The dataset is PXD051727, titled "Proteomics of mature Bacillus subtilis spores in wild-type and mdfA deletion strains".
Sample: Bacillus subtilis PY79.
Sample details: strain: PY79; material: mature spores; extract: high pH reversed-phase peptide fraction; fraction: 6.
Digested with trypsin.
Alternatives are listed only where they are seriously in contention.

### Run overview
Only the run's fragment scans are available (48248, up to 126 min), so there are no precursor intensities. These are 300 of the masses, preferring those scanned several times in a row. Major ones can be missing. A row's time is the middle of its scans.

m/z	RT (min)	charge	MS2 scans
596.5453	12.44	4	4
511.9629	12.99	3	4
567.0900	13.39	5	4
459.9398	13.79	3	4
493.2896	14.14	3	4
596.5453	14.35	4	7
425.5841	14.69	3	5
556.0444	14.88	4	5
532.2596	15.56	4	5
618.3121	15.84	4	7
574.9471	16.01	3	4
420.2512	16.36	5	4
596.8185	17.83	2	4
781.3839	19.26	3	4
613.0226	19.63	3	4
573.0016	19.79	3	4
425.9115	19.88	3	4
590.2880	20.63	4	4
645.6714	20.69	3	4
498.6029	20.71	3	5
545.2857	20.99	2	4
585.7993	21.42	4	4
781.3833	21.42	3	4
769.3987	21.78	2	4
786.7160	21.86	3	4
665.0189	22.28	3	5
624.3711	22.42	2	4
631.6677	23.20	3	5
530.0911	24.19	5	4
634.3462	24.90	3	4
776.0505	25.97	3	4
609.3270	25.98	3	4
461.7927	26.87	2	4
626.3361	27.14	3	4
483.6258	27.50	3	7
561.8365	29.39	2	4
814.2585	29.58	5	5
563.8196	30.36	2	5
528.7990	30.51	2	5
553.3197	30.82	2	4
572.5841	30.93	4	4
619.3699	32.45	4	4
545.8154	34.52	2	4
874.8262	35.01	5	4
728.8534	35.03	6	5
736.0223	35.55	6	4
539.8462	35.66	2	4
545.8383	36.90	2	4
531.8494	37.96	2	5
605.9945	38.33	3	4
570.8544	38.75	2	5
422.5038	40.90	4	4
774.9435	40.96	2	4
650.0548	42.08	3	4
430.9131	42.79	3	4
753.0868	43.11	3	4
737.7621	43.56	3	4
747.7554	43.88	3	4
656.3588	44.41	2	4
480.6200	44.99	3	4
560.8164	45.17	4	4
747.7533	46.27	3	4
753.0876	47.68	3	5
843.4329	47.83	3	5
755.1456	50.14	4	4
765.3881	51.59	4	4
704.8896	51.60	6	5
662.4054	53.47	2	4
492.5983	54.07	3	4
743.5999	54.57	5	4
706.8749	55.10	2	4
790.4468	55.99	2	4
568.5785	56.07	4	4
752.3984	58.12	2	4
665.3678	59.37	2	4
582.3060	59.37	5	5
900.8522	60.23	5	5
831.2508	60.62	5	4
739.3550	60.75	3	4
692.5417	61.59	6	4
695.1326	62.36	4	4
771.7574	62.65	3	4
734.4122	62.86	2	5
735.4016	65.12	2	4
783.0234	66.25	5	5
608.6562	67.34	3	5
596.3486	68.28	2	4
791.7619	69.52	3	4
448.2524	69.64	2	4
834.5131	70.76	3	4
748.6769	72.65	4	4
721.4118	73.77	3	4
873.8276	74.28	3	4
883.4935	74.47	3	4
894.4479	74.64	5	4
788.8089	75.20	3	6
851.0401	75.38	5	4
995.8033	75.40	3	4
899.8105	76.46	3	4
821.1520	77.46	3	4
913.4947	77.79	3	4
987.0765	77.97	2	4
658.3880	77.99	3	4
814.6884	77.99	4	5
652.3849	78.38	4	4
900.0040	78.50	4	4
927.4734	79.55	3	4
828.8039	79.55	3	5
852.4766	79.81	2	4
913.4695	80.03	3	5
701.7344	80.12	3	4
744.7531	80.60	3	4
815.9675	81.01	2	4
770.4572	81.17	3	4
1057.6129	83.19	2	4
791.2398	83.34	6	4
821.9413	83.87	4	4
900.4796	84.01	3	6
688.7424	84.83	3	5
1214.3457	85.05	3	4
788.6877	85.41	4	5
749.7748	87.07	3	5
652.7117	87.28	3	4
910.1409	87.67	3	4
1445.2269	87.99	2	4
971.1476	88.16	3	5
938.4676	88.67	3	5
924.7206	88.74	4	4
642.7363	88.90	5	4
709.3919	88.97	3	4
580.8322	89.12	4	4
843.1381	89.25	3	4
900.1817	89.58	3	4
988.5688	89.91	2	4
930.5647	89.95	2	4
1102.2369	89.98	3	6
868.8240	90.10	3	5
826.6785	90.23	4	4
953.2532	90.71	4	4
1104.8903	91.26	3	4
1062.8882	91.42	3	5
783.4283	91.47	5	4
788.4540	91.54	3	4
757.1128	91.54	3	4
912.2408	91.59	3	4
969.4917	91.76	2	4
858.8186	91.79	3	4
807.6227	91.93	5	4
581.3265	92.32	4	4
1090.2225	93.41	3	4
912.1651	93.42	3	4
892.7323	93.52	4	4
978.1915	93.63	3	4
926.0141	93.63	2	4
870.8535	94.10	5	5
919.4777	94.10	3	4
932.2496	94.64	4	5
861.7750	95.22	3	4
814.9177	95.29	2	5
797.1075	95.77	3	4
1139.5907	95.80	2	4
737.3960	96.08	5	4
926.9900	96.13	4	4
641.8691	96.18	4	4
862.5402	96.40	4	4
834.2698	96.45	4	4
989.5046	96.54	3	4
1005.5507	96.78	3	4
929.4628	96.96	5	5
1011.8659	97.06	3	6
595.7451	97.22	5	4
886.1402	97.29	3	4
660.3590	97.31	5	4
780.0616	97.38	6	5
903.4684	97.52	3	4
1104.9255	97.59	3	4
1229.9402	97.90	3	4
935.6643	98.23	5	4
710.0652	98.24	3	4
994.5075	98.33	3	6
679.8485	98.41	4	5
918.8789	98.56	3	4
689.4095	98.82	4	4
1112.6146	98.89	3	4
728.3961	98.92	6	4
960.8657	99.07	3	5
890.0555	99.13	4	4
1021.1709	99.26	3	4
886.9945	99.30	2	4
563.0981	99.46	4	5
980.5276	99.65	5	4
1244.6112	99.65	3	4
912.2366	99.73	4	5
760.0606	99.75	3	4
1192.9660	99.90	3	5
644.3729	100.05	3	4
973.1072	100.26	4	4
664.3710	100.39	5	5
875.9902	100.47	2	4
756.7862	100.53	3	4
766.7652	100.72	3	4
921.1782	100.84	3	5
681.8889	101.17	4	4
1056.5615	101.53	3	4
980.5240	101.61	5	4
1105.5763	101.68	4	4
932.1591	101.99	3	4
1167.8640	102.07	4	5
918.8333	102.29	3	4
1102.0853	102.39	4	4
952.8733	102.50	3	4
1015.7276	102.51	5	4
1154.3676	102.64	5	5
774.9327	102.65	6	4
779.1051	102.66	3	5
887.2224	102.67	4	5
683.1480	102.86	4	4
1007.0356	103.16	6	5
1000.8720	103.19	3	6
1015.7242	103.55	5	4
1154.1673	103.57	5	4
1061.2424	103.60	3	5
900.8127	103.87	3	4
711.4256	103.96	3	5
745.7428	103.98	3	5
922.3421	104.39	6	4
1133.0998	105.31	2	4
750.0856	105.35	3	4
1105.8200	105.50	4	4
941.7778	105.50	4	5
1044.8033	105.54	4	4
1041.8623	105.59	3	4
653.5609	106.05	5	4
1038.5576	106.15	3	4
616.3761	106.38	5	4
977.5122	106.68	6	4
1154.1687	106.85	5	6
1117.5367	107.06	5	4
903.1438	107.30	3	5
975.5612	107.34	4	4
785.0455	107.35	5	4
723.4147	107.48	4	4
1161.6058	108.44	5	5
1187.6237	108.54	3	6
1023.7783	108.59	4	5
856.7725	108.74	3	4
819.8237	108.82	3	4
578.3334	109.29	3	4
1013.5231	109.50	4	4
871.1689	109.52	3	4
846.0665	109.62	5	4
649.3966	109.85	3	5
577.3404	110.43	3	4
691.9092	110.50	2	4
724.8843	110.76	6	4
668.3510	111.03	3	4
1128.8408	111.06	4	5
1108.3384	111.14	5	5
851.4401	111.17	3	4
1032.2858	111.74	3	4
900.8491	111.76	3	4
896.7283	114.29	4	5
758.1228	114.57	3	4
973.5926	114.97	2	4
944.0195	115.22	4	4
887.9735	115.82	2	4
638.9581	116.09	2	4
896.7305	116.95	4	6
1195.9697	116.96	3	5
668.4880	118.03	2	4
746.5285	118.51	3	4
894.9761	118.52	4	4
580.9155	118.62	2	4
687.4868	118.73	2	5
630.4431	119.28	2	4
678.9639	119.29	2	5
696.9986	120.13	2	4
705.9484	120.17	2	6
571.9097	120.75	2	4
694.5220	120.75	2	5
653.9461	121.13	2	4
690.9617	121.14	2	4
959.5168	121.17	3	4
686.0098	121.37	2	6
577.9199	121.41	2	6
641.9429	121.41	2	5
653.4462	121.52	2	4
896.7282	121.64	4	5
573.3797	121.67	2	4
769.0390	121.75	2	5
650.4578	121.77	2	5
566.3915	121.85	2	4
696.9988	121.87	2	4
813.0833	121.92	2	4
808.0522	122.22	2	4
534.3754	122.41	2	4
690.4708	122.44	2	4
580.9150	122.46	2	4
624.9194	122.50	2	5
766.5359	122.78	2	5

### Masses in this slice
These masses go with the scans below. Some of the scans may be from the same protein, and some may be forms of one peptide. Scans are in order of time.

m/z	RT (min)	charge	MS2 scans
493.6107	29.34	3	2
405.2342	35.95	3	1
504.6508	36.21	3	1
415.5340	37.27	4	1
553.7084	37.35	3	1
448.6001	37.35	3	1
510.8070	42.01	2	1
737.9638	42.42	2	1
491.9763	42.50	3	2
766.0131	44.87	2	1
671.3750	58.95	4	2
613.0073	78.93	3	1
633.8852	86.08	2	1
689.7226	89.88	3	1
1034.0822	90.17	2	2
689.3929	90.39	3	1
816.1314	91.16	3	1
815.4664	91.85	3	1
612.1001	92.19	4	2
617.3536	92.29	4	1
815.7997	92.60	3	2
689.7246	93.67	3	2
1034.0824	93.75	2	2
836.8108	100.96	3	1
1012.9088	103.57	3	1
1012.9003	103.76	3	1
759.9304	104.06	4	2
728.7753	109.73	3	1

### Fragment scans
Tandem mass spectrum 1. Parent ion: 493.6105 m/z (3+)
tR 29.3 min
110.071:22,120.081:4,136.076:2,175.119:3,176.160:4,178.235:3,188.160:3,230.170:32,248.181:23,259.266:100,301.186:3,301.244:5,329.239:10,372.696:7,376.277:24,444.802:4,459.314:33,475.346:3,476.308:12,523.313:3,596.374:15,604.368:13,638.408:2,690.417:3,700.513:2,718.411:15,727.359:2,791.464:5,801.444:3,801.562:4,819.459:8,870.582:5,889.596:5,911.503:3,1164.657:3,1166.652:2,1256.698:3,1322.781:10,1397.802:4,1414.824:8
Top candidate: (+229.16)-VFQNTHM(+15.99)K(+229.16) (99%)
Marked peaks: 376.277 = y1; 523.313 = y2; 329.239 = b1; 476.308 = b2; 604.368 = b3; 718.411 = b4; 819.459 = b5; 459.314 = y2-CH4SO; 596.374 = y3-CH4SO; 372.696 = y4-NH3^2+; 801.444 = b5-H2O; 301.244 = a1; 690.417 = a4; 791.464 = a5; 110.071 = immonium H; 120.081 = immonium F; 230.170 = tag ion

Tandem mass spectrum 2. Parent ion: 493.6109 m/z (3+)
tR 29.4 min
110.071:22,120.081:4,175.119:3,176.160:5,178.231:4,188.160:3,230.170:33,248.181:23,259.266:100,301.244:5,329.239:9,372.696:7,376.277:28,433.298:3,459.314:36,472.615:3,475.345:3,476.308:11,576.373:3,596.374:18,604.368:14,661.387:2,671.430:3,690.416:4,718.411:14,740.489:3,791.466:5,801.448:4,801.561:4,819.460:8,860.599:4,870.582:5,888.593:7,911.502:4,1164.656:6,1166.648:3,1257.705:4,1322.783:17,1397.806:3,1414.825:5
Same precursor as scan 1 and at about the same time. The peaks in common include that scan's b1, b2, b3, b4, b5 and y1.
Top candidate: (+229.16)-VFQNTHM(+15.99)K(+229.16) (99%)
Marked peaks: 376.277 = y1; 329.239 = b1; 476.308 = b2; 604.368 = b3; 718.411 = b4; 819.460 = b5; 459.314 = y2-CH4SO; 596.374 = y3-CH4SO; 372.696 = y4-NH3^2+; 801.448 = b5-H2O; 301.244 = a1; 576.373 = a3; 690.416 = a4; 791.466 = a5; 110.071 = immonium H; 120.081 = immonium F; 230.170 = tag ion

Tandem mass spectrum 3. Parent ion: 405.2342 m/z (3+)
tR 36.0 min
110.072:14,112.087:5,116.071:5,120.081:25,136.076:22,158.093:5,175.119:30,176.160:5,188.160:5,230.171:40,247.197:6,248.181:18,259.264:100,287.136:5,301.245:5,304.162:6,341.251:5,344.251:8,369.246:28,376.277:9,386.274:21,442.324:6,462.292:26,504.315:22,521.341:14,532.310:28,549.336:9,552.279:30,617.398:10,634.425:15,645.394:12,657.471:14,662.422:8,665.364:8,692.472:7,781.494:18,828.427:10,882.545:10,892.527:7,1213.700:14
Top candidate: (+229.16)-RYIFTER (99%)
Marked peaks: 175.119 = y1; 304.162 = y2; 552.279 = y4; 665.364 = y5; 828.427 = y6; 386.274 = b1; 549.336 = b2; 662.422 = b3; 158.093 = y1-NH3; 287.136 = y2-NH3; 532.310 = b2-NH3; 645.394 = b3-NH3; 892.527 = b5-H2O; 521.341 = a2; 634.425 = a3; 1213.700 = precursor; 112.087 = immonium R-NH3; 120.081 = immonium F; 136.076 = immonium Y; 230.171 = tag ion

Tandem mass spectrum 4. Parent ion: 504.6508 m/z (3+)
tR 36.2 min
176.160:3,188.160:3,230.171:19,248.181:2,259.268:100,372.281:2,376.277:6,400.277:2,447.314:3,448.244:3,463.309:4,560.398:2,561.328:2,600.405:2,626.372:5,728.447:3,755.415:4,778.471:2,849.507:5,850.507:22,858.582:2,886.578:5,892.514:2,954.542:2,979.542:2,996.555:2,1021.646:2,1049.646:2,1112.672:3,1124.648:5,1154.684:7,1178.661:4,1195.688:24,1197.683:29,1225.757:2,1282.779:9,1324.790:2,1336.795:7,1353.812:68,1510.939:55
Top candidate: (+229.16)-GLK(+229.16)EYSK(+229.16) (90%)
Marked peaks: 376.277 = y1; 463.309 = y2; 626.372 = y3; 755.415 = y4; 1112.672 = y5; 1225.757 = y6; 400.277 = b2; 886.578 = b4; 1049.646 = b5; 372.281 = a2; 858.582 = a4; 1021.646 = a5; 230.171 = tag ion

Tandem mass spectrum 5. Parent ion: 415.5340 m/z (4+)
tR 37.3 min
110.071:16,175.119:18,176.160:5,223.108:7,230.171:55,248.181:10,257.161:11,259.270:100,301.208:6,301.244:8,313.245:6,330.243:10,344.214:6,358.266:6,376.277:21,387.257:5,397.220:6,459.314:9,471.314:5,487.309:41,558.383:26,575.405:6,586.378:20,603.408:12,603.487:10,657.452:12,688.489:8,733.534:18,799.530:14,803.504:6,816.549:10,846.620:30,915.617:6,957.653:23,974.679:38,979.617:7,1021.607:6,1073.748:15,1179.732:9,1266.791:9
Top candidate: (+229.16)-KEVVQLK(+229.16)K(+229.16) (85%) or K(+229.16)EVVQLK(+229.16)K(+229.16) (10%)
Positional isomers that this scan does not fully resolve.
Marked peaks (first sequence): 376.277 = y1; 733.534 = y2; 846.620 = y3; 974.679 = y4; 1073.748 = y5; 358.266 = b1; 487.309 = b2; 586.378 = b3; 957.653 = y4-NH3; 459.314 = a2; 558.383 = a3; 230.171 = tag ion

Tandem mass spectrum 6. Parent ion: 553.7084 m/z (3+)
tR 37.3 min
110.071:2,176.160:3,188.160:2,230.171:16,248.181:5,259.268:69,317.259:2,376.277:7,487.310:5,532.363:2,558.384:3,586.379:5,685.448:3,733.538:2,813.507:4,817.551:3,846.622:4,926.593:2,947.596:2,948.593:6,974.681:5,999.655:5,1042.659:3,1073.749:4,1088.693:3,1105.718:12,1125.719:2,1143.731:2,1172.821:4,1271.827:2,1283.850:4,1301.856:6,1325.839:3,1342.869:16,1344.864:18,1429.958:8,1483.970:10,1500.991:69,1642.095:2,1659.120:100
The same neutral mass as scan 5, at another charge and at about the same time. Recurring here: that scan's b2, b3, y1, y2, y3, y4 and y5.
Top candidate: (+229.16)-KEVVQLK(+229.16)K(+229.16) (70%) or K(+229.16)EVVQLK(+229.16)K(+229.16) (15%)
Positional isomers that this scan does not fully resolve.
Marked peaks (first sequence): 376.277 = y1; 733.538 = y2; 846.622 = y3; 974.681 = y4; 1073.749 = y5; 1172.821 = y6; 1301.856 = y7; 487.310 = b2; 586.379 = b3; 685.448 = b4; 813.507 = b5; 926.593 = b6; 1283.850 = b7; 558.384 = a3; 1659.120 = precursor; 230.171 = tag ion

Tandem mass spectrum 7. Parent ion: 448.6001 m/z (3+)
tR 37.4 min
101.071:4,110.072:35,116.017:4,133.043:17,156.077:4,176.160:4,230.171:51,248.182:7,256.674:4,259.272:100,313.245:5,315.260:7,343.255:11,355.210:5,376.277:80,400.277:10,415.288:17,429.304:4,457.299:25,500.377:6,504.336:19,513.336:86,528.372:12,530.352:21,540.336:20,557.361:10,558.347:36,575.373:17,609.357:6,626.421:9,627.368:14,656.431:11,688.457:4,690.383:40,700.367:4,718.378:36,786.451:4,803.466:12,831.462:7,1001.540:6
Top candidate: (+229.16)-LGGTC(+57.02)LHK(+229.16) (99%)
Marked peaks: 376.277 = y1; 513.336 = y2; 626.421 = y3; 786.451 = y4; 1001.540 = y7; 343.255 = b1; 400.277 = b2; 457.299 = b3; 558.347 = b4; 718.378 = b5; 831.462 = b6; 540.336 = b4-H2O; 700.367 = b5-H2O; 315.260 = a1; 429.304 = a3; 530.352 = a4; 690.383 = a5; 803.466 = a6; 110.072 = immonium H; 133.043 = immonium C(cam); 230.171 = tag ion

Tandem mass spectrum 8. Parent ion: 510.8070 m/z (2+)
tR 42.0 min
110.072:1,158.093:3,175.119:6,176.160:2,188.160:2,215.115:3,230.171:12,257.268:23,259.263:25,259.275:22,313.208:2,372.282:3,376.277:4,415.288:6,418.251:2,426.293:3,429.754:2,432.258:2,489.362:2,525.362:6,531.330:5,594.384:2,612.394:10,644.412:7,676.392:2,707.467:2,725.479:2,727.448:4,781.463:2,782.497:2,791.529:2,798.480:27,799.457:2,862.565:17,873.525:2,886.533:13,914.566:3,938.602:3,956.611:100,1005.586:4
Top candidate: (+229.16)-M(+15.99)LVSIGR (90%)
Marked peaks: 175.119 = y1; 432.258 = y4; 531.330 = y5; 644.412 = y6; 676.392 = b4; 158.093 = y1-NH3; 215.115 = y2-NH3; 426.293 = b2-CH4SO; 525.362 = b3-CH4SO; 612.394 = b4-CH4SO; 725.479 = b5-CH4SO; 782.497 = b6-CH4SO; 230.171 = tag ion

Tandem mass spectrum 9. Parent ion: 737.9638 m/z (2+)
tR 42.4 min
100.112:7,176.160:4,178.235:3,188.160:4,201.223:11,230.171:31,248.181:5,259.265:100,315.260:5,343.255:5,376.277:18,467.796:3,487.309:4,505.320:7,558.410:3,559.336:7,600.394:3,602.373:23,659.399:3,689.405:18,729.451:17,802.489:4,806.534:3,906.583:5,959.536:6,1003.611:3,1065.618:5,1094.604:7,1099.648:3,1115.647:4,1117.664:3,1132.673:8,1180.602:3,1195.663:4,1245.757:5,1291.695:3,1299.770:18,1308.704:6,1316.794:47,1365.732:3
Top candidate: (+229.16)-LSGIEVNRK(+229.16) isolated at M+1 (60%)
Marked peaks: 376.277 = y1; 343.255 = b1; 487.309 = b3; 600.394 = b4; 315.260 = a1; 230.171 = tag ion

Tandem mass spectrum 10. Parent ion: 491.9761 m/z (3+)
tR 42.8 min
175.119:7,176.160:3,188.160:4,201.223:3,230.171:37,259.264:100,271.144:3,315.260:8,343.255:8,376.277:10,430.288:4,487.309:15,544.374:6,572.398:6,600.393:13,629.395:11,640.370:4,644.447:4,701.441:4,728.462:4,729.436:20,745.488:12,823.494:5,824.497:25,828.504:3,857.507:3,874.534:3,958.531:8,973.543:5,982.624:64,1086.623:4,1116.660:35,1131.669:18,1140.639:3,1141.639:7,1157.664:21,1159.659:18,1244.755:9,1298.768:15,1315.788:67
Top candidate: (+229.16)-LSGIEVNRK(+229.16) (99%)
Marked peaks: 376.277 = y1; 745.488 = y4; 874.534 = y5; 1131.669 = y8; 343.255 = b1; 430.288 = b2; 487.309 = b3; 600.393 = b4; 729.436 = b5; 828.504 = b6; 629.395 = y3-NH3; 728.462 = y4-NH3; 857.507 = y5-NH3; 315.260 = a1; 572.398 = a4; 701.441 = a5; 230.171 = tag ion

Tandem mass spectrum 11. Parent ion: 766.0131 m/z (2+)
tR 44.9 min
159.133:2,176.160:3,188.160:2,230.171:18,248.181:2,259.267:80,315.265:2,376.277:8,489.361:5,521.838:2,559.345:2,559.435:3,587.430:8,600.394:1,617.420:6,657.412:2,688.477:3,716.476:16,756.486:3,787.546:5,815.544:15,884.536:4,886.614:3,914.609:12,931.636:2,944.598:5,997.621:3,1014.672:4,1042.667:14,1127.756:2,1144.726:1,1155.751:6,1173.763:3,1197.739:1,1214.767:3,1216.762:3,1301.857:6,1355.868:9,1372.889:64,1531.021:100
Top candidate: (+229.16)-K(+229.16)EVVQLK(+229.16) (99%)
Marked peaks: 376.277 = y1; 489.361 = y2; 617.420 = y3; 944.598 = y6; 587.430 = b1; 716.476 = b2; 815.544 = b3; 914.609 = b4; 1042.667 = b5; 521.838 = b5^2+; 1155.751 = b6; 600.394 = y3-NH3; 559.435 = a1; 688.477 = a2; 787.546 = a3; 886.614 = a4; 1014.672 = a5; 1127.756 = a6; 1531.021 = precursor; 230.171 = tag ion

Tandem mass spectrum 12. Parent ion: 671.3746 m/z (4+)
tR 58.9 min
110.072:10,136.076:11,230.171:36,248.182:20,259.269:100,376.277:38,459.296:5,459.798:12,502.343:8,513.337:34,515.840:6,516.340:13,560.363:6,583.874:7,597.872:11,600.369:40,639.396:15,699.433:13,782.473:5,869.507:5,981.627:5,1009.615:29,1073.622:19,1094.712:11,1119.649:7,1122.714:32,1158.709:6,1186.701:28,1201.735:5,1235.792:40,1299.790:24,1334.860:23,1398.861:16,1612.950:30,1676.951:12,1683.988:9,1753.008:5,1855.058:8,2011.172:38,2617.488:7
Top candidate: unassigned

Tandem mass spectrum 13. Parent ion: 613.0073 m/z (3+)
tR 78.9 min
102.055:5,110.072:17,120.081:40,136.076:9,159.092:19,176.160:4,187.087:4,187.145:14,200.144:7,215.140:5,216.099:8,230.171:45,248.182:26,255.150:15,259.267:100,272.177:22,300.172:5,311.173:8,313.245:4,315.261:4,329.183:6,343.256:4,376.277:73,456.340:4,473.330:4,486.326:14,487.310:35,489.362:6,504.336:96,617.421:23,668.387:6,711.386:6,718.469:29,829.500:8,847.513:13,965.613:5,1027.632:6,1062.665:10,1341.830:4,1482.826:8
Top candidate: WLGGTLTNFETIQK(+229.16) (90%)
Marked peaks: 376.277 = y1; 504.336 = y2; 617.421 = y3; 718.469 = y4; 847.513 = y5; 300.172 = b2; 486.326 = y2-H2O; 487.310 = y2-NH3; 829.500 = y5-H2O; 711.386 = b7-H2O; 272.177 = a2; 187.145 = int(TL-CO); 215.140 = int(TL); 216.099 = int(TN); 311.173 = int(LTN-H2O); 329.183 = int(LTN); 102.055 = immonium E; 120.081 = immonium F; 159.092 = immonium W; 230.171 = tag ion

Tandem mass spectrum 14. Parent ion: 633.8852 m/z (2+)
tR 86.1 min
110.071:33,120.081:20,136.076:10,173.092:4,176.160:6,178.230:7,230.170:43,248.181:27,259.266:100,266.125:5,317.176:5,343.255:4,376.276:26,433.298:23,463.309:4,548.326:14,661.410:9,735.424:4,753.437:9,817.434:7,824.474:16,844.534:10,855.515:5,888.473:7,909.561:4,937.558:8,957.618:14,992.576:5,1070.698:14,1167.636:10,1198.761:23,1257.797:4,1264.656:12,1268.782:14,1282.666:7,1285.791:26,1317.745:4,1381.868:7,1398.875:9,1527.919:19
Top candidate: no reliable match

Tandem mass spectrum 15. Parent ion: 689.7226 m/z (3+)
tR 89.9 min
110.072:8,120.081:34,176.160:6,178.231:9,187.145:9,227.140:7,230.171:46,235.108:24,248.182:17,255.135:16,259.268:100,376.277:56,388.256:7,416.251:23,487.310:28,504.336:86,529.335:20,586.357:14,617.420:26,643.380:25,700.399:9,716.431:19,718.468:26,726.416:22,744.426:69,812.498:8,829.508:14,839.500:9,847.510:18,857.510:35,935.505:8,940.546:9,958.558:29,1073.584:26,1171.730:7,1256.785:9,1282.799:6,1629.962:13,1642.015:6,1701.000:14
Against scan 13, this peptide measures about 230.15 Da heavier. The peaks in common include that scan's y1, y2, y3, y4 and y5.
Top candidate: (+229.16)-WLGGTLTN(+0.98)FETIQK(+229.16) (98%)
Marked peaks: 376.277 = y1; 504.336 = y2; 617.420 = y3; 718.468 = y4; 847.510 = y5; 416.251 = b1; 529.335 = b2; 586.357 = b3; 643.380 = b4; 744.426 = b5; 857.510 = b6; 958.558 = b7; 1073.584 = b8; 487.310 = y2-NH3; 829.508 = y5-H2O; 726.416 = b5-H2O; 839.500 = b6-H2O; 940.546 = b7-H2O; 388.256 = a1; 716.431 = a5; 120.081 = immonium F; 230.171 = tag ion

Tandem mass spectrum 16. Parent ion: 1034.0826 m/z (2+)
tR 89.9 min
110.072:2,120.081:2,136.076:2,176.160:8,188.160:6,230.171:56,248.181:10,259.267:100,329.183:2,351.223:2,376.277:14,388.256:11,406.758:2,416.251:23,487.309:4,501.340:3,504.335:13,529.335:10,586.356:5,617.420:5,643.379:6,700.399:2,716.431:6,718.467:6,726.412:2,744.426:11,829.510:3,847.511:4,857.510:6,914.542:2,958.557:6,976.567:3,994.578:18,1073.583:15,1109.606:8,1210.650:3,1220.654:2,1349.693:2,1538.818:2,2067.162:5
The same neutral mass as scan 15, in a different charge state and at about the same time. Recurring here: scan 15's b6, b7, b8, y1, y2, y3, y4 and y5.
Top candidate: (+229.16)-WLGGTLTN(+0.98)FETIQK(+229.16) (99%)
Marked peaks: 376.277 = y1; 504.335 = y2; 617.420 = y3; 718.467 = y4; 847.511 = y5; 994.578 = y6; 1109.606 = y7; 1210.650 = y8; 1538.818 = y12; 416.251 = b1; 529.335 = b2; 586.356 = b3; 643.379 = b4; 744.426 = b5; 857.510 = b6; 958.557 = b7; 1073.583 = b8; 1220.654 = b9; 1349.693 = b10; 487.309 = y2-NH3; 976.567 = y6-H2O; 726.412 = b5-H2O; 388.256 = a1; 501.340 = a2; 716.431 = a5; 829.510 = a6; 2067.162 = precursor; 329.183 = int(LGGT); 120.081 = immonium F; 230.171 = tag ion

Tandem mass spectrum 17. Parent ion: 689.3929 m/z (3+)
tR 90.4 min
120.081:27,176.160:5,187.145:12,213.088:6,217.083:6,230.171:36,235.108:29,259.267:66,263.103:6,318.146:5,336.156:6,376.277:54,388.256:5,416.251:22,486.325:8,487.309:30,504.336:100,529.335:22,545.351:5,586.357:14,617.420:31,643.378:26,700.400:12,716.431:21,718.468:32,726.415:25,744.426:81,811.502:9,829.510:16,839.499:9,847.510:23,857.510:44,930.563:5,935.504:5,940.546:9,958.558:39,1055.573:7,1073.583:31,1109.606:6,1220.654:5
Against scan 13, the neutral mass is about 229.16 Da heavier. Recurring here: scan 13's y1, y2, y3, y4 and y5. Moved by the same mass: scan 13's b2 to 529.335.
Top candidate: (+229.16)-WLGGTLTNFETIQK(+229.16) (99%)
Marked peaks: 376.277 = y1; 504.336 = y2; 617.420 = y3; 718.468 = y4; 847.510 = y5; 416.251 = b1; 529.335 = b2; 586.357 = b3; 643.378 = b4; 744.426 = b5; 857.510 = b6; 958.558 = b7; 486.325 = y2-H2O; 487.309 = y2-NH3; 726.415 = b5-H2O; 839.499 = b6-H2O; 940.546 = b7-H2O; 1055.573 = b8-NH3; 388.256 = a1; 716.431 = a5; 829.510 = a6; 930.563 = a7; 120.081 = immonium F; 230.171 = tag ion

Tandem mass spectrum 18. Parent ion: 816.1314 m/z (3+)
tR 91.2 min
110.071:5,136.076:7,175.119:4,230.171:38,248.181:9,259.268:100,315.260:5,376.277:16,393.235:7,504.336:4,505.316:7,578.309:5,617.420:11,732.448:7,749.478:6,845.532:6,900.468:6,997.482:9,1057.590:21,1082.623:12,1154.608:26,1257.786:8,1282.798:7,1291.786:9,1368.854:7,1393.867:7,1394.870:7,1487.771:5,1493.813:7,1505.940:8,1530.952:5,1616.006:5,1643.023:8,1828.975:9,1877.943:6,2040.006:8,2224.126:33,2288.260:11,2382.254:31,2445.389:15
Top candidate: (+229.16)-YIFTERN(+0.98)GIYIIDLQK(+229.16) isolated at M+1 (90%)
Marked peaks: 376.277 = y1; 504.336 = y2; 617.420 = y3; 732.448 = y4; 845.532 = y5; 1291.786 = y9; 393.235 = b1; 1154.608 = b7; 1487.771 = b10; 1828.975 = b13; 2445.389 = precursor; 136.076 = immonium Y; 230.171 = tag ion

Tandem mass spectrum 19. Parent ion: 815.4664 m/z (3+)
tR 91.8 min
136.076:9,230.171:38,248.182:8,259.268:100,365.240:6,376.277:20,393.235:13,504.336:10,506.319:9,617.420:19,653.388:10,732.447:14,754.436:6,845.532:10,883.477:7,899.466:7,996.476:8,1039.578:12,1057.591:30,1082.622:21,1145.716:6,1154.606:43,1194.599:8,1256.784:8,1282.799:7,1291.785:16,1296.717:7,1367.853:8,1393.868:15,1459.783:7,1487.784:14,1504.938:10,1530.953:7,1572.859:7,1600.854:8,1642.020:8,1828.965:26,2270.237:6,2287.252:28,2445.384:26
Top candidate: (+229.16)-YIFTERNGIYIIDLQK(+229.16) (99%)
Marked peaks: 376.277 = y1; 504.336 = y2; 617.420 = y3; 732.447 = y4; 845.532 = y5; 1291.785 = y9; 393.235 = b1; 506.319 = b2; 653.388 = b3; 754.436 = b4; 883.477 = b5; 1039.578 = b6; 365.240 = a1; 136.076 = immonium Y; 230.171 = tag ion

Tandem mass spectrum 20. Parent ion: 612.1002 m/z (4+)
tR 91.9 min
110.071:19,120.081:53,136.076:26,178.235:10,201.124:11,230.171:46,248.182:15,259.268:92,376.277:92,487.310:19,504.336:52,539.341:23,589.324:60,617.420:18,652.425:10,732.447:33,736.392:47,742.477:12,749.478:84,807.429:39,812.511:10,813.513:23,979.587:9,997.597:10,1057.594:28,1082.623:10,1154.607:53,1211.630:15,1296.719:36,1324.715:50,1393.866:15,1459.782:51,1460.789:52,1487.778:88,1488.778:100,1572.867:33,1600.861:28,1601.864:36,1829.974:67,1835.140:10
Compared with scan 19, the neutral mass is about 0.99 Da heavier. The peaks in common include scan 19's y1, y2, y3 and y4.
Top candidate: (+229.16)-YIFTERN(+0.98)GIYIIDLQK(+229.16) (95%)
Marked peaks: 376.277 = y1; 504.336 = y2; 617.420 = y3; 732.447 = y4; 1154.607 = b7; 1211.630 = b8; 1324.715 = b9; 1487.778 = b10; 1600.861 = b11; 487.310 = y2-NH3; 1296.719 = a9; 1459.782 = a10; 1572.867 = a11; 120.081 = immonium F; 136.076 = immonium Y; 230.171 = tag ion; 1460.789 = a10 isotope; 1488.778 = b10 isotope; 1601.864 = b11 isotope

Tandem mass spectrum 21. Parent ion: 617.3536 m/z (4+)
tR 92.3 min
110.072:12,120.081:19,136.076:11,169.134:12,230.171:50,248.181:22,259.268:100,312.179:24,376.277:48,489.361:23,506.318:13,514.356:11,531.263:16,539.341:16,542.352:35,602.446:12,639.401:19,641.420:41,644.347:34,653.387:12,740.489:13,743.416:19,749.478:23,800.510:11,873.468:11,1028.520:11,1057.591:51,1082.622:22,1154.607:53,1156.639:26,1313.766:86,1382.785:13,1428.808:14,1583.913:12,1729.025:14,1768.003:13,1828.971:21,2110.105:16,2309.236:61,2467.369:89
Top candidate: (+229.16)-GTGWIEILGAGM(+15.99)VHPNVLK(+229.16) (15%) or (+229.16)-YIFTERNGIYIIDLQK(+229.16), carrying a sodium ion in place of a proton (+21.982 Da) at an undetermined site (10%)
Another sequence also explains some of the peaks.
Marked peaks (first sequence): 376.277 = y1; 489.361 = y2; 873.468 = b6; 1156.639 = b9; 110.072 = immonium H; 230.171 = tag ion

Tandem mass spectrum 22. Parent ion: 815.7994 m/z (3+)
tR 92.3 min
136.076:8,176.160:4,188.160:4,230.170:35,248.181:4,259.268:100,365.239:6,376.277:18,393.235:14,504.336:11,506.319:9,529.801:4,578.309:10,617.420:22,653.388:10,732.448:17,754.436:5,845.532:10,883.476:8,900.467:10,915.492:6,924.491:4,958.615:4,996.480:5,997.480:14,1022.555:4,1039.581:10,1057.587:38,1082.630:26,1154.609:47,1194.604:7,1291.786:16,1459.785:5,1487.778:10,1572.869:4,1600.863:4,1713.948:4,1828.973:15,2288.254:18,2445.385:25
The same neutral mass as scan 20, in a different charge state and at about the same time. Recurring here: scan 20's b7, b10, b11, y1, y2, y3 and y4.
Top candidate: (+229.16)-YIFTERN(+0.98)GIYIIDLQK(+229.16) (99%)
Marked peaks: 376.277 = y1; 504.336 = y2; 617.420 = y3; 732.448 = y4; 845.532 = y5; 958.615 = y6; 1291.786 = y9; 393.235 = b1; 506.319 = b2; 653.388 = b3; 754.436 = b4; 883.476 = b5; 1039.581 = b6; 1154.609 = b7; 1487.778 = b10; 1600.863 = b11; 1713.948 = b12; 1828.973 = b13; 1022.555 = b6-NH3; 1194.604 = b8-NH3; 365.239 = a1; 1459.785 = a10; 1572.869 = a11; 2445.385 = precursor; 136.076 = immonium Y; 230.170 = tag ion

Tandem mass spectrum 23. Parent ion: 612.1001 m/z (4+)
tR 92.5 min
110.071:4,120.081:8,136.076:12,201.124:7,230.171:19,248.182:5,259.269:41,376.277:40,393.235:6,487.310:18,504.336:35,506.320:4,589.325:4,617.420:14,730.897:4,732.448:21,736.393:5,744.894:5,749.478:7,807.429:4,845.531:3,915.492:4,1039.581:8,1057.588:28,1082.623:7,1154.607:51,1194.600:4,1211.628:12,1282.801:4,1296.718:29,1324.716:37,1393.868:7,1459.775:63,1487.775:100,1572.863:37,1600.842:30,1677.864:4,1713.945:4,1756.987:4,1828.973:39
The same precursor as scan 20. Recurring here: that scan's b7, b8, b9, b10, y1, y2, y3 and y4.
Top candidate: (+229.16)-YIFTERN(+0.98)GIYIIDLQK(+229.16) (98%)
Marked peaks: 376.277 = y1; 504.336 = y2; 617.420 = y3; 732.448 = y4; 845.531 = y5; 393.235 = b1; 506.320 = b2; 1039.581 = b6; 1154.607 = b7; 1211.628 = b8; 1324.716 = b9; 1487.775 = b10; 1713.945 = b12; 1828.973 = b13; 487.310 = y2-NH3; 1194.600 = b8-NH3; 1296.718 = a9; 1459.775 = a10; 120.081 = immonium F; 136.076 = immonium Y; 230.171 = tag ion

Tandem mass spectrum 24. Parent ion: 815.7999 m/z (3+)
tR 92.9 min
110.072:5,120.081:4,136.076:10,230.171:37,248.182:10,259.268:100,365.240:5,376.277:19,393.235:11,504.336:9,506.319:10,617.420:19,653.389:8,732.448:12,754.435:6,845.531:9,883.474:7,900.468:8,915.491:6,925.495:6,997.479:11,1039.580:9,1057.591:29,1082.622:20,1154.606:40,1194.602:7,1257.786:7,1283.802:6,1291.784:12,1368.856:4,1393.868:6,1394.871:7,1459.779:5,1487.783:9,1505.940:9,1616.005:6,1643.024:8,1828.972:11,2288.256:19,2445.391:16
Same precursor as scan 22. The peaks in common include that scan's b10, b13, y1, y2, y3, y4, y5 and y9.
Top candidate: (+229.16)-YIFTERN(+0.98)GIYIIDLQK(+229.16) (99%)
Marked peaks: 376.277 = y1; 504.336 = y2; 617.420 = y3; 732.448 = y4; 845.531 = y5; 1291.784 = y9; 393.235 = b1; 506.319 = b2; 653.389 = b3; 754.435 = b4; 883.474 = b5; 1039.580 = b6; 1154.606 = b7; 1487.783 = b10; 1828.972 = b13; 1194.602 = b8-NH3; 365.240 = a1; 1459.779 = a10; 2445.391 = precursor; 120.081 = immonium F; 136.076 = immonium Y; 230.171 = tag ion

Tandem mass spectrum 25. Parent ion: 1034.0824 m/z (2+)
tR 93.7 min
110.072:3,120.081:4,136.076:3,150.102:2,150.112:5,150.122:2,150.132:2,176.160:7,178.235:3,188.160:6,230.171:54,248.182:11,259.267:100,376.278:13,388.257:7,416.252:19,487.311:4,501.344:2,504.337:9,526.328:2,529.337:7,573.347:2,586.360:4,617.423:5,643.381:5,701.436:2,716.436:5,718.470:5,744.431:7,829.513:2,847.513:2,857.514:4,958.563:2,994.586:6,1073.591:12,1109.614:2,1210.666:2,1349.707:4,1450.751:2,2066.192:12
The same precursor as scan 16, but 4 min later. Recurring here: that scan's y1, y2, y3, y4, y5, y6, y7 and y8.
Top candidate: (+229.16)-WLGGTLTN(+0.98)FETIQK(+229.16) (99%)
Marked peaks: 376.278 = y1; 504.337 = y2; 617.423 = y3; 718.470 = y4; 847.513 = y5; 994.586 = y6; 1109.614 = y7; 1210.666 = y8; 416.252 = b1; 529.337 = b2; 586.360 = b3; 643.381 = b4; 744.431 = b5; 857.514 = b6; 958.563 = b7; 1073.591 = b8; 1349.707 = b10; 1450.751 = b11; 487.311 = y2-NH3; 388.257 = a1; 501.344 = a2; 716.436 = a5; 829.513 = a6; 120.081 = immonium F; 230.171 = tag ion

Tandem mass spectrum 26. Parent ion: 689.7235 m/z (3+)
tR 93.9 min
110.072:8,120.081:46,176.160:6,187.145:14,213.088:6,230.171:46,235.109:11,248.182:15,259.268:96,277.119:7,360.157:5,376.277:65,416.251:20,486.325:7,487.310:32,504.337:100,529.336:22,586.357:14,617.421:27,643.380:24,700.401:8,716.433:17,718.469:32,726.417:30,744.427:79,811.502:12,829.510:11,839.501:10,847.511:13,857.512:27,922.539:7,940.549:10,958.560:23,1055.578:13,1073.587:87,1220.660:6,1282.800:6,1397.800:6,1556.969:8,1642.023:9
The same neutral mass as scan 25, in a different charge state and at about the same time. The peaks in common include that scan's b6, b7, b8, y1, y2, y3, y4 and y5.
Top candidate: (+229.16)-WLGGTLTN(+0.98)FETIQK(+229.16) (99%)
Marked peaks: 376.277 = y1; 504.337 = y2; 617.421 = y3; 718.469 = y4; 847.511 = y5; 416.251 = b1; 529.336 = b2; 586.357 = b3; 643.380 = b4; 744.427 = b5; 857.512 = b6; 958.560 = b7; 1073.587 = b8; 1220.660 = b9; 486.325 = y2-H2O; 487.310 = y2-NH3; 829.510 = y5-H2O; 726.417 = b5-H2O; 839.501 = b6-H2O; 940.549 = b7-H2O; 1055.578 = b8-H2O; 716.433 = a5; 277.119 = int(FE); 120.081 = immonium F; 230.171 = tag ion

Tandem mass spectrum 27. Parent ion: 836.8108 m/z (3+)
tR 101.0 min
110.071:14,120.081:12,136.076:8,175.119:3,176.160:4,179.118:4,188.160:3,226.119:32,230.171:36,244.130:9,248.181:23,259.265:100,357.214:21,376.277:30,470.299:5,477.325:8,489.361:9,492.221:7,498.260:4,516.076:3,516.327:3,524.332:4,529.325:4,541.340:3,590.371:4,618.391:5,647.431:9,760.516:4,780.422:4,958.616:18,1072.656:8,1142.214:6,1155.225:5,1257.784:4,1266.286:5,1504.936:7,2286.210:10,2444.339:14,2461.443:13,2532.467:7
Top candidate: (+229.16)-IEAGTFM(+15.99)VAAAITEGNVLVK(+229.16) (60%) or (+229.16)-NRVILSHRAVVESEQANK(+229.16) (15%)
Another sequence also explains some of the peaks.
Marked peaks (first sequence): 376.277 = y1; 120.081 = immonium F; 230.171 = tag ion

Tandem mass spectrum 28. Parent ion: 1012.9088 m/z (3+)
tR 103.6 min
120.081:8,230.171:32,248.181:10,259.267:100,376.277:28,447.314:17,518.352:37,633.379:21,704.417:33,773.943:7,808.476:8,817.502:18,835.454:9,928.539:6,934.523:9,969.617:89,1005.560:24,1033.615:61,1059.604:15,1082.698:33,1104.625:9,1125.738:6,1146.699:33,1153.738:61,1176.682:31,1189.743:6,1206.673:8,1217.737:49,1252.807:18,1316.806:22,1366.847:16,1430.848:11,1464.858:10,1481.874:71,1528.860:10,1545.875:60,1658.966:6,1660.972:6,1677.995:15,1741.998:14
Top candidate: (+229.16)-K(+229.16)M(+15.99)LADLAVNDLTAFNQLADAAK(+229.16) (99%)
Marked peaks: 376.277 = y1; 447.314 = y2; 518.352 = y3; 633.379 = y4; 704.417 = y5; 817.502 = y6; 1059.604 = y8; 1206.673 = y9; 1033.615 = b5; 1146.699 = b6; 1217.737 = b7; 1316.806 = b8; 1430.848 = b9; 1545.875 = b10; 1658.966 = b11; 928.539 = y7-NH3; 969.617 = b5-CH4SO; 1082.698 = b6-CH4SO; 1153.738 = b7-CH4SO; 1252.807 = b8-CH4SO; 1366.847 = b9-CH4SO; 1481.874 = b10-CH4SO; 1528.860 = b10-NH3; 1741.998 = b12-H2O; 1189.743 = a7; 120.081 = immonium F; 230.171 = tag ion

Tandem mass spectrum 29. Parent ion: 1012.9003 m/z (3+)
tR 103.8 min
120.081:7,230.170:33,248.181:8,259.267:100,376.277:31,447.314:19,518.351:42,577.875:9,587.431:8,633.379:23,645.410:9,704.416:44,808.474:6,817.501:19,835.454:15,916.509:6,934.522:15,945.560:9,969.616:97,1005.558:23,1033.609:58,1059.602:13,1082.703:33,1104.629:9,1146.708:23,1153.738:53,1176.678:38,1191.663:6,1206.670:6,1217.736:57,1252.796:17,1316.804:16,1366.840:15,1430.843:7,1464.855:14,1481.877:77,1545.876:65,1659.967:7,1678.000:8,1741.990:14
Same precursor as scan 28 and at about the same time. Recurring here: scan 28's y1, y2, y3, y4, y5, y6, y8 and y9.
Top candidate: (+229.16)-K(+229.16)M(+15.99)LADLAVNDLTAFNQLADAAK(+229.16) (99%)
Marked peaks: 376.277 = y1; 447.314 = y2; 518.351 = y3; 633.379 = y4; 704.416 = y5; 817.501 = y6; 945.560 = y7; 1059.602 = y8; 1206.670 = y9; 587.431 = b1; 1033.609 = b5; 1146.708 = b6; 1217.736 = b7; 1316.804 = b8; 1430.843 = b9; 1545.876 = b10; 969.616 = b5-CH4SO; 1082.703 = b6-CH4SO; 1153.738 = b7-CH4SO; 1481.877 = b10-CH4SO; 1741.990 = b12-H2O; 120.081 = immonium F; 230.170 = tag ion

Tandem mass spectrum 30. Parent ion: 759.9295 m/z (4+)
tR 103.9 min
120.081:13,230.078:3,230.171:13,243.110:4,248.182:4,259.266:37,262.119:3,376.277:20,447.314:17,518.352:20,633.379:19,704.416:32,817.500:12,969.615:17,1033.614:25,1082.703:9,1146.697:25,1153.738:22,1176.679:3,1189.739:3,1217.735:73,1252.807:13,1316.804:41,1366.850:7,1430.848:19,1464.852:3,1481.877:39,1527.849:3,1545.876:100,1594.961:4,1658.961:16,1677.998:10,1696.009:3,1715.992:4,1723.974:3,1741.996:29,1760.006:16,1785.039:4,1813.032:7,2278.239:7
Same neutral mass as scan 29, in a different charge state and at about the same time. Recurring here: that scan's b9, b10, y1, y2, y3, y4, y5 and y6.
Top candidate: (+229.16)-K(+229.16)M(+15.99)LADLAVNDLTAFNQLADAAK(+229.16) (99%)
Marked peaks: 376.277 = y1; 447.314 = y2; 518.352 = y3; 633.379 = y4; 704.416 = y5; 817.500 = y6; 1033.614 = b5; 1146.697 = b6; 1217.735 = b7; 1316.804 = b8; 1430.848 = b9; 1545.876 = b10; 1658.961 = b11; 1760.006 = b12; 969.615 = b5-CH4SO; 1082.703 = b6-CH4SO; 1153.738 = b7-CH4SO; 1252.807 = b8-CH4SO; 1366.850 = b9-CH4SO; 1481.877 = b10-CH4SO; 1594.961 = b11-CH4SO; 1696.009 = b12-CH4SO; 1741.996 = b12-H2O; 1813.032 = b13-H2O; 1189.739 = a7; 230.078 = int(ND); 243.110 = int(NQ); 262.119 = int(FN); 120.081 = immonium F; 230.171 = tag ion

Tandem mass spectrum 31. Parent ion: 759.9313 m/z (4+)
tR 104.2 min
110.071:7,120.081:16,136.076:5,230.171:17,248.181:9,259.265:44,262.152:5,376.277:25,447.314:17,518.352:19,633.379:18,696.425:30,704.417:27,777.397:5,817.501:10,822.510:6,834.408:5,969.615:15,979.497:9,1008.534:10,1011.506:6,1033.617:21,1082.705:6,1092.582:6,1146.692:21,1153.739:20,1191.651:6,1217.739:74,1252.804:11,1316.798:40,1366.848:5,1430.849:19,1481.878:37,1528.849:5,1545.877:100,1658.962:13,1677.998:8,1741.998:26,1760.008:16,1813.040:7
Same precursor as scan 30 and at about the same time. Shared peaks include scan 30's b11, b12, y1, y2, y3, y4, y5 and y6.
Top candidate: (+229.16)-K(+229.16)M(+15.99)LADLAVNDLTAFNQLADAAK(+229.16) (99%)
Marked peaks: 376.277 = y1; 447.314 = y2; 518.352 = y3; 633.379 = y4; 704.417 = y5; 817.501 = y6; 1033.617 = b5; 1146.692 = b6; 1217.739 = b7; 1316.798 = b8; 1430.849 = b9; 1545.877 = b10; 1658.962 = b11; 1760.008 = b12; 969.615 = b5-CH4SO; 1082.705 = b6-CH4SO; 1153.739 = b7-CH4SO; 1252.804 = b8-CH4SO; 1366.848 = b9-CH4SO; 1481.878 = b10-CH4SO; 1528.849 = b10-NH3; 1741.998 = b12-H2O; 1813.040 = b13-H2O; 120.081 = immonium F; 230.171 = tag ion

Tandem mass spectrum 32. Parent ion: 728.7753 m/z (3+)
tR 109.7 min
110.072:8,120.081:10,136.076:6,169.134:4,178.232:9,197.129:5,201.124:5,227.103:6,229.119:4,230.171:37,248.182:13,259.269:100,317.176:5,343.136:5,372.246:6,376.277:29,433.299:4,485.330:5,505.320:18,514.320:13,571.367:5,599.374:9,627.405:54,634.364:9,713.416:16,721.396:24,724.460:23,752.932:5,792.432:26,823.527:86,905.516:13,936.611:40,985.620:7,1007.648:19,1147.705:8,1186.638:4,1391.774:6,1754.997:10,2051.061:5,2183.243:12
Top candidate: (+229.16)-NAVLPVIAASLLASEEK(+229.16) isolated at M+1 (99%)
Marked peaks: 376.277 = y1; 505.320 = y2; 634.364 = y3; 721.396 = y4; 792.432 = y5; 905.516 = y6; 514.320 = b3; 627.405 = b4; 724.460 = b5; 823.527 = b6; 936.611 = b7; 1007.648 = b8; 1147.705 = b10-H2O; 169.134 = int(PV-CO); 197.129 = int(PV); 201.124 = int(SL); 230.171 = tag ion

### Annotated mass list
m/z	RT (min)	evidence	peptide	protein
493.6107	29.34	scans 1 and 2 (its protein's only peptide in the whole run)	(+229.16)-VFQNTHM(+15.99)K(+229.16)	comER (rests on one peptide)
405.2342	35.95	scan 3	(+229.16)-RYIFTER	rpsB
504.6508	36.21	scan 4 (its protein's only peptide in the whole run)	(+229.16)-GLK(+229.16)EYSK(+229.16)	atpB (rests on one peptide)
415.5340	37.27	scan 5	(+229.16)-KEVVQLK(+229.16)K(+229.16) (site uncertain)	rpsB
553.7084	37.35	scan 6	(+229.16)-KEVVQLK(+229.16)K(+229.16) (site uncertain)	rpsB
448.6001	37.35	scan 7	(+229.16)-LGGTC(+57.02)LHK(+229.16)	bfmBC
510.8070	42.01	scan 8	(+229.16)-M(+15.99)LVSIGR	bfmBC
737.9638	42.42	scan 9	(+229.16)-LSGIEVNRK(+229.16) isolated at M+1 (uncertain)	rplT, if the peptide is right
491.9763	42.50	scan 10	(+229.16)-LSGIEVNRK(+229.16)	rplT
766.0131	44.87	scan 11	(+229.16)-K(+229.16)EVVQLK(+229.16)	rpsB
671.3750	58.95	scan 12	unassigned	-
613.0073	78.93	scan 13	WLGGTLTNFETIQK(+229.16)	rpsB
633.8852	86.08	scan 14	unassigned	-
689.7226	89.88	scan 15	(+229.16)-WLGGTLTN(+0.98)FETIQK(+229.16)	rpsB
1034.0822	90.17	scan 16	(+229.16)-WLGGTLTN(+0.98)FETIQK(+229.16)	rpsB
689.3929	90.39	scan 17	(+229.16)-WLGGTLTNFETIQK(+229.16)	rpsB
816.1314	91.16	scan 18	(+229.16)-YIFTERN(+0.98)GIYIIDLQK(+229.16) isolated at M+1	rpsB
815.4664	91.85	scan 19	(+229.16)-YIFTERNGIYIIDLQK(+229.16)	rpsB
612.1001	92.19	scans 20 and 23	(+229.16)-YIFTERN(+0.98)GIYIIDLQK(+229.16)	rpsB
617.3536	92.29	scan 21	(+229.16)-GTGWIEILGAGM(+15.99)VHPNVLK(+229.16) (only a guess)	-
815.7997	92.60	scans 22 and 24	(+229.16)-YIFTERN(+0.98)GIYIIDLQK(+229.16)	rpsB
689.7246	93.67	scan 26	(+229.16)-WLGGTLTN(+0.98)FETIQK(+229.16)	rpsB
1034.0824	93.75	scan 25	(+229.16)-WLGGTLTN(+0.98)FETIQK(+229.16)	rpsB
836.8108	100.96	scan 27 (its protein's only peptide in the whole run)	(+229.16)-IEAGTFM(+15.99)VAAAITEGNVLVK(+229.16) (uncertain)	murAA, if the peptide is right (rests on one peptide)
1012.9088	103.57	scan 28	(+229.16)-K(+229.16)M(+15.99)LADLAVNDLTAFNQLADAAK(+229.16)	rplT
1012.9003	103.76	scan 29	(+229.16)-K(+229.16)M(+15.99)LADLAVNDLTAFNQLADAAK(+229.16)	rplT
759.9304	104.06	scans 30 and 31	(+229.16)-K(+229.16)M(+15.99)LADLAVNDLTAFNQLADAAK(+229.16)	rplT
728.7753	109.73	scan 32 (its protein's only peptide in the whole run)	(+229.16)-NAVLPVIAASLLASEEK(+229.16) isolated at M+1	murAA (rests on one peptide)

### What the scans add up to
- Scans 3, 5, 6, 11, 13, 15, 16, 17, 18, 19, 20, 22, 23, 24, 25 and 26: 5 peptides of Small ribosomal subunit protein uS2 (rpsB, P21464). These scans cover residues 29-45, 96-109 and 132-139 of its 246 residues.
- Scans 7 and 8: 2 peptides of Dihydrolipoyl dehydrogenase (bfmBC, P54533). These scans cover residues 38-45 and 275-281 of its 474 residues.
- Scans 10, 28, 29, 30 and 31: 2 peptides of Large ribosomal subunit protein bL20 (rplT, P55873). These scans cover residues 85-114 of its 119 residues. Scan 9 may belong here too.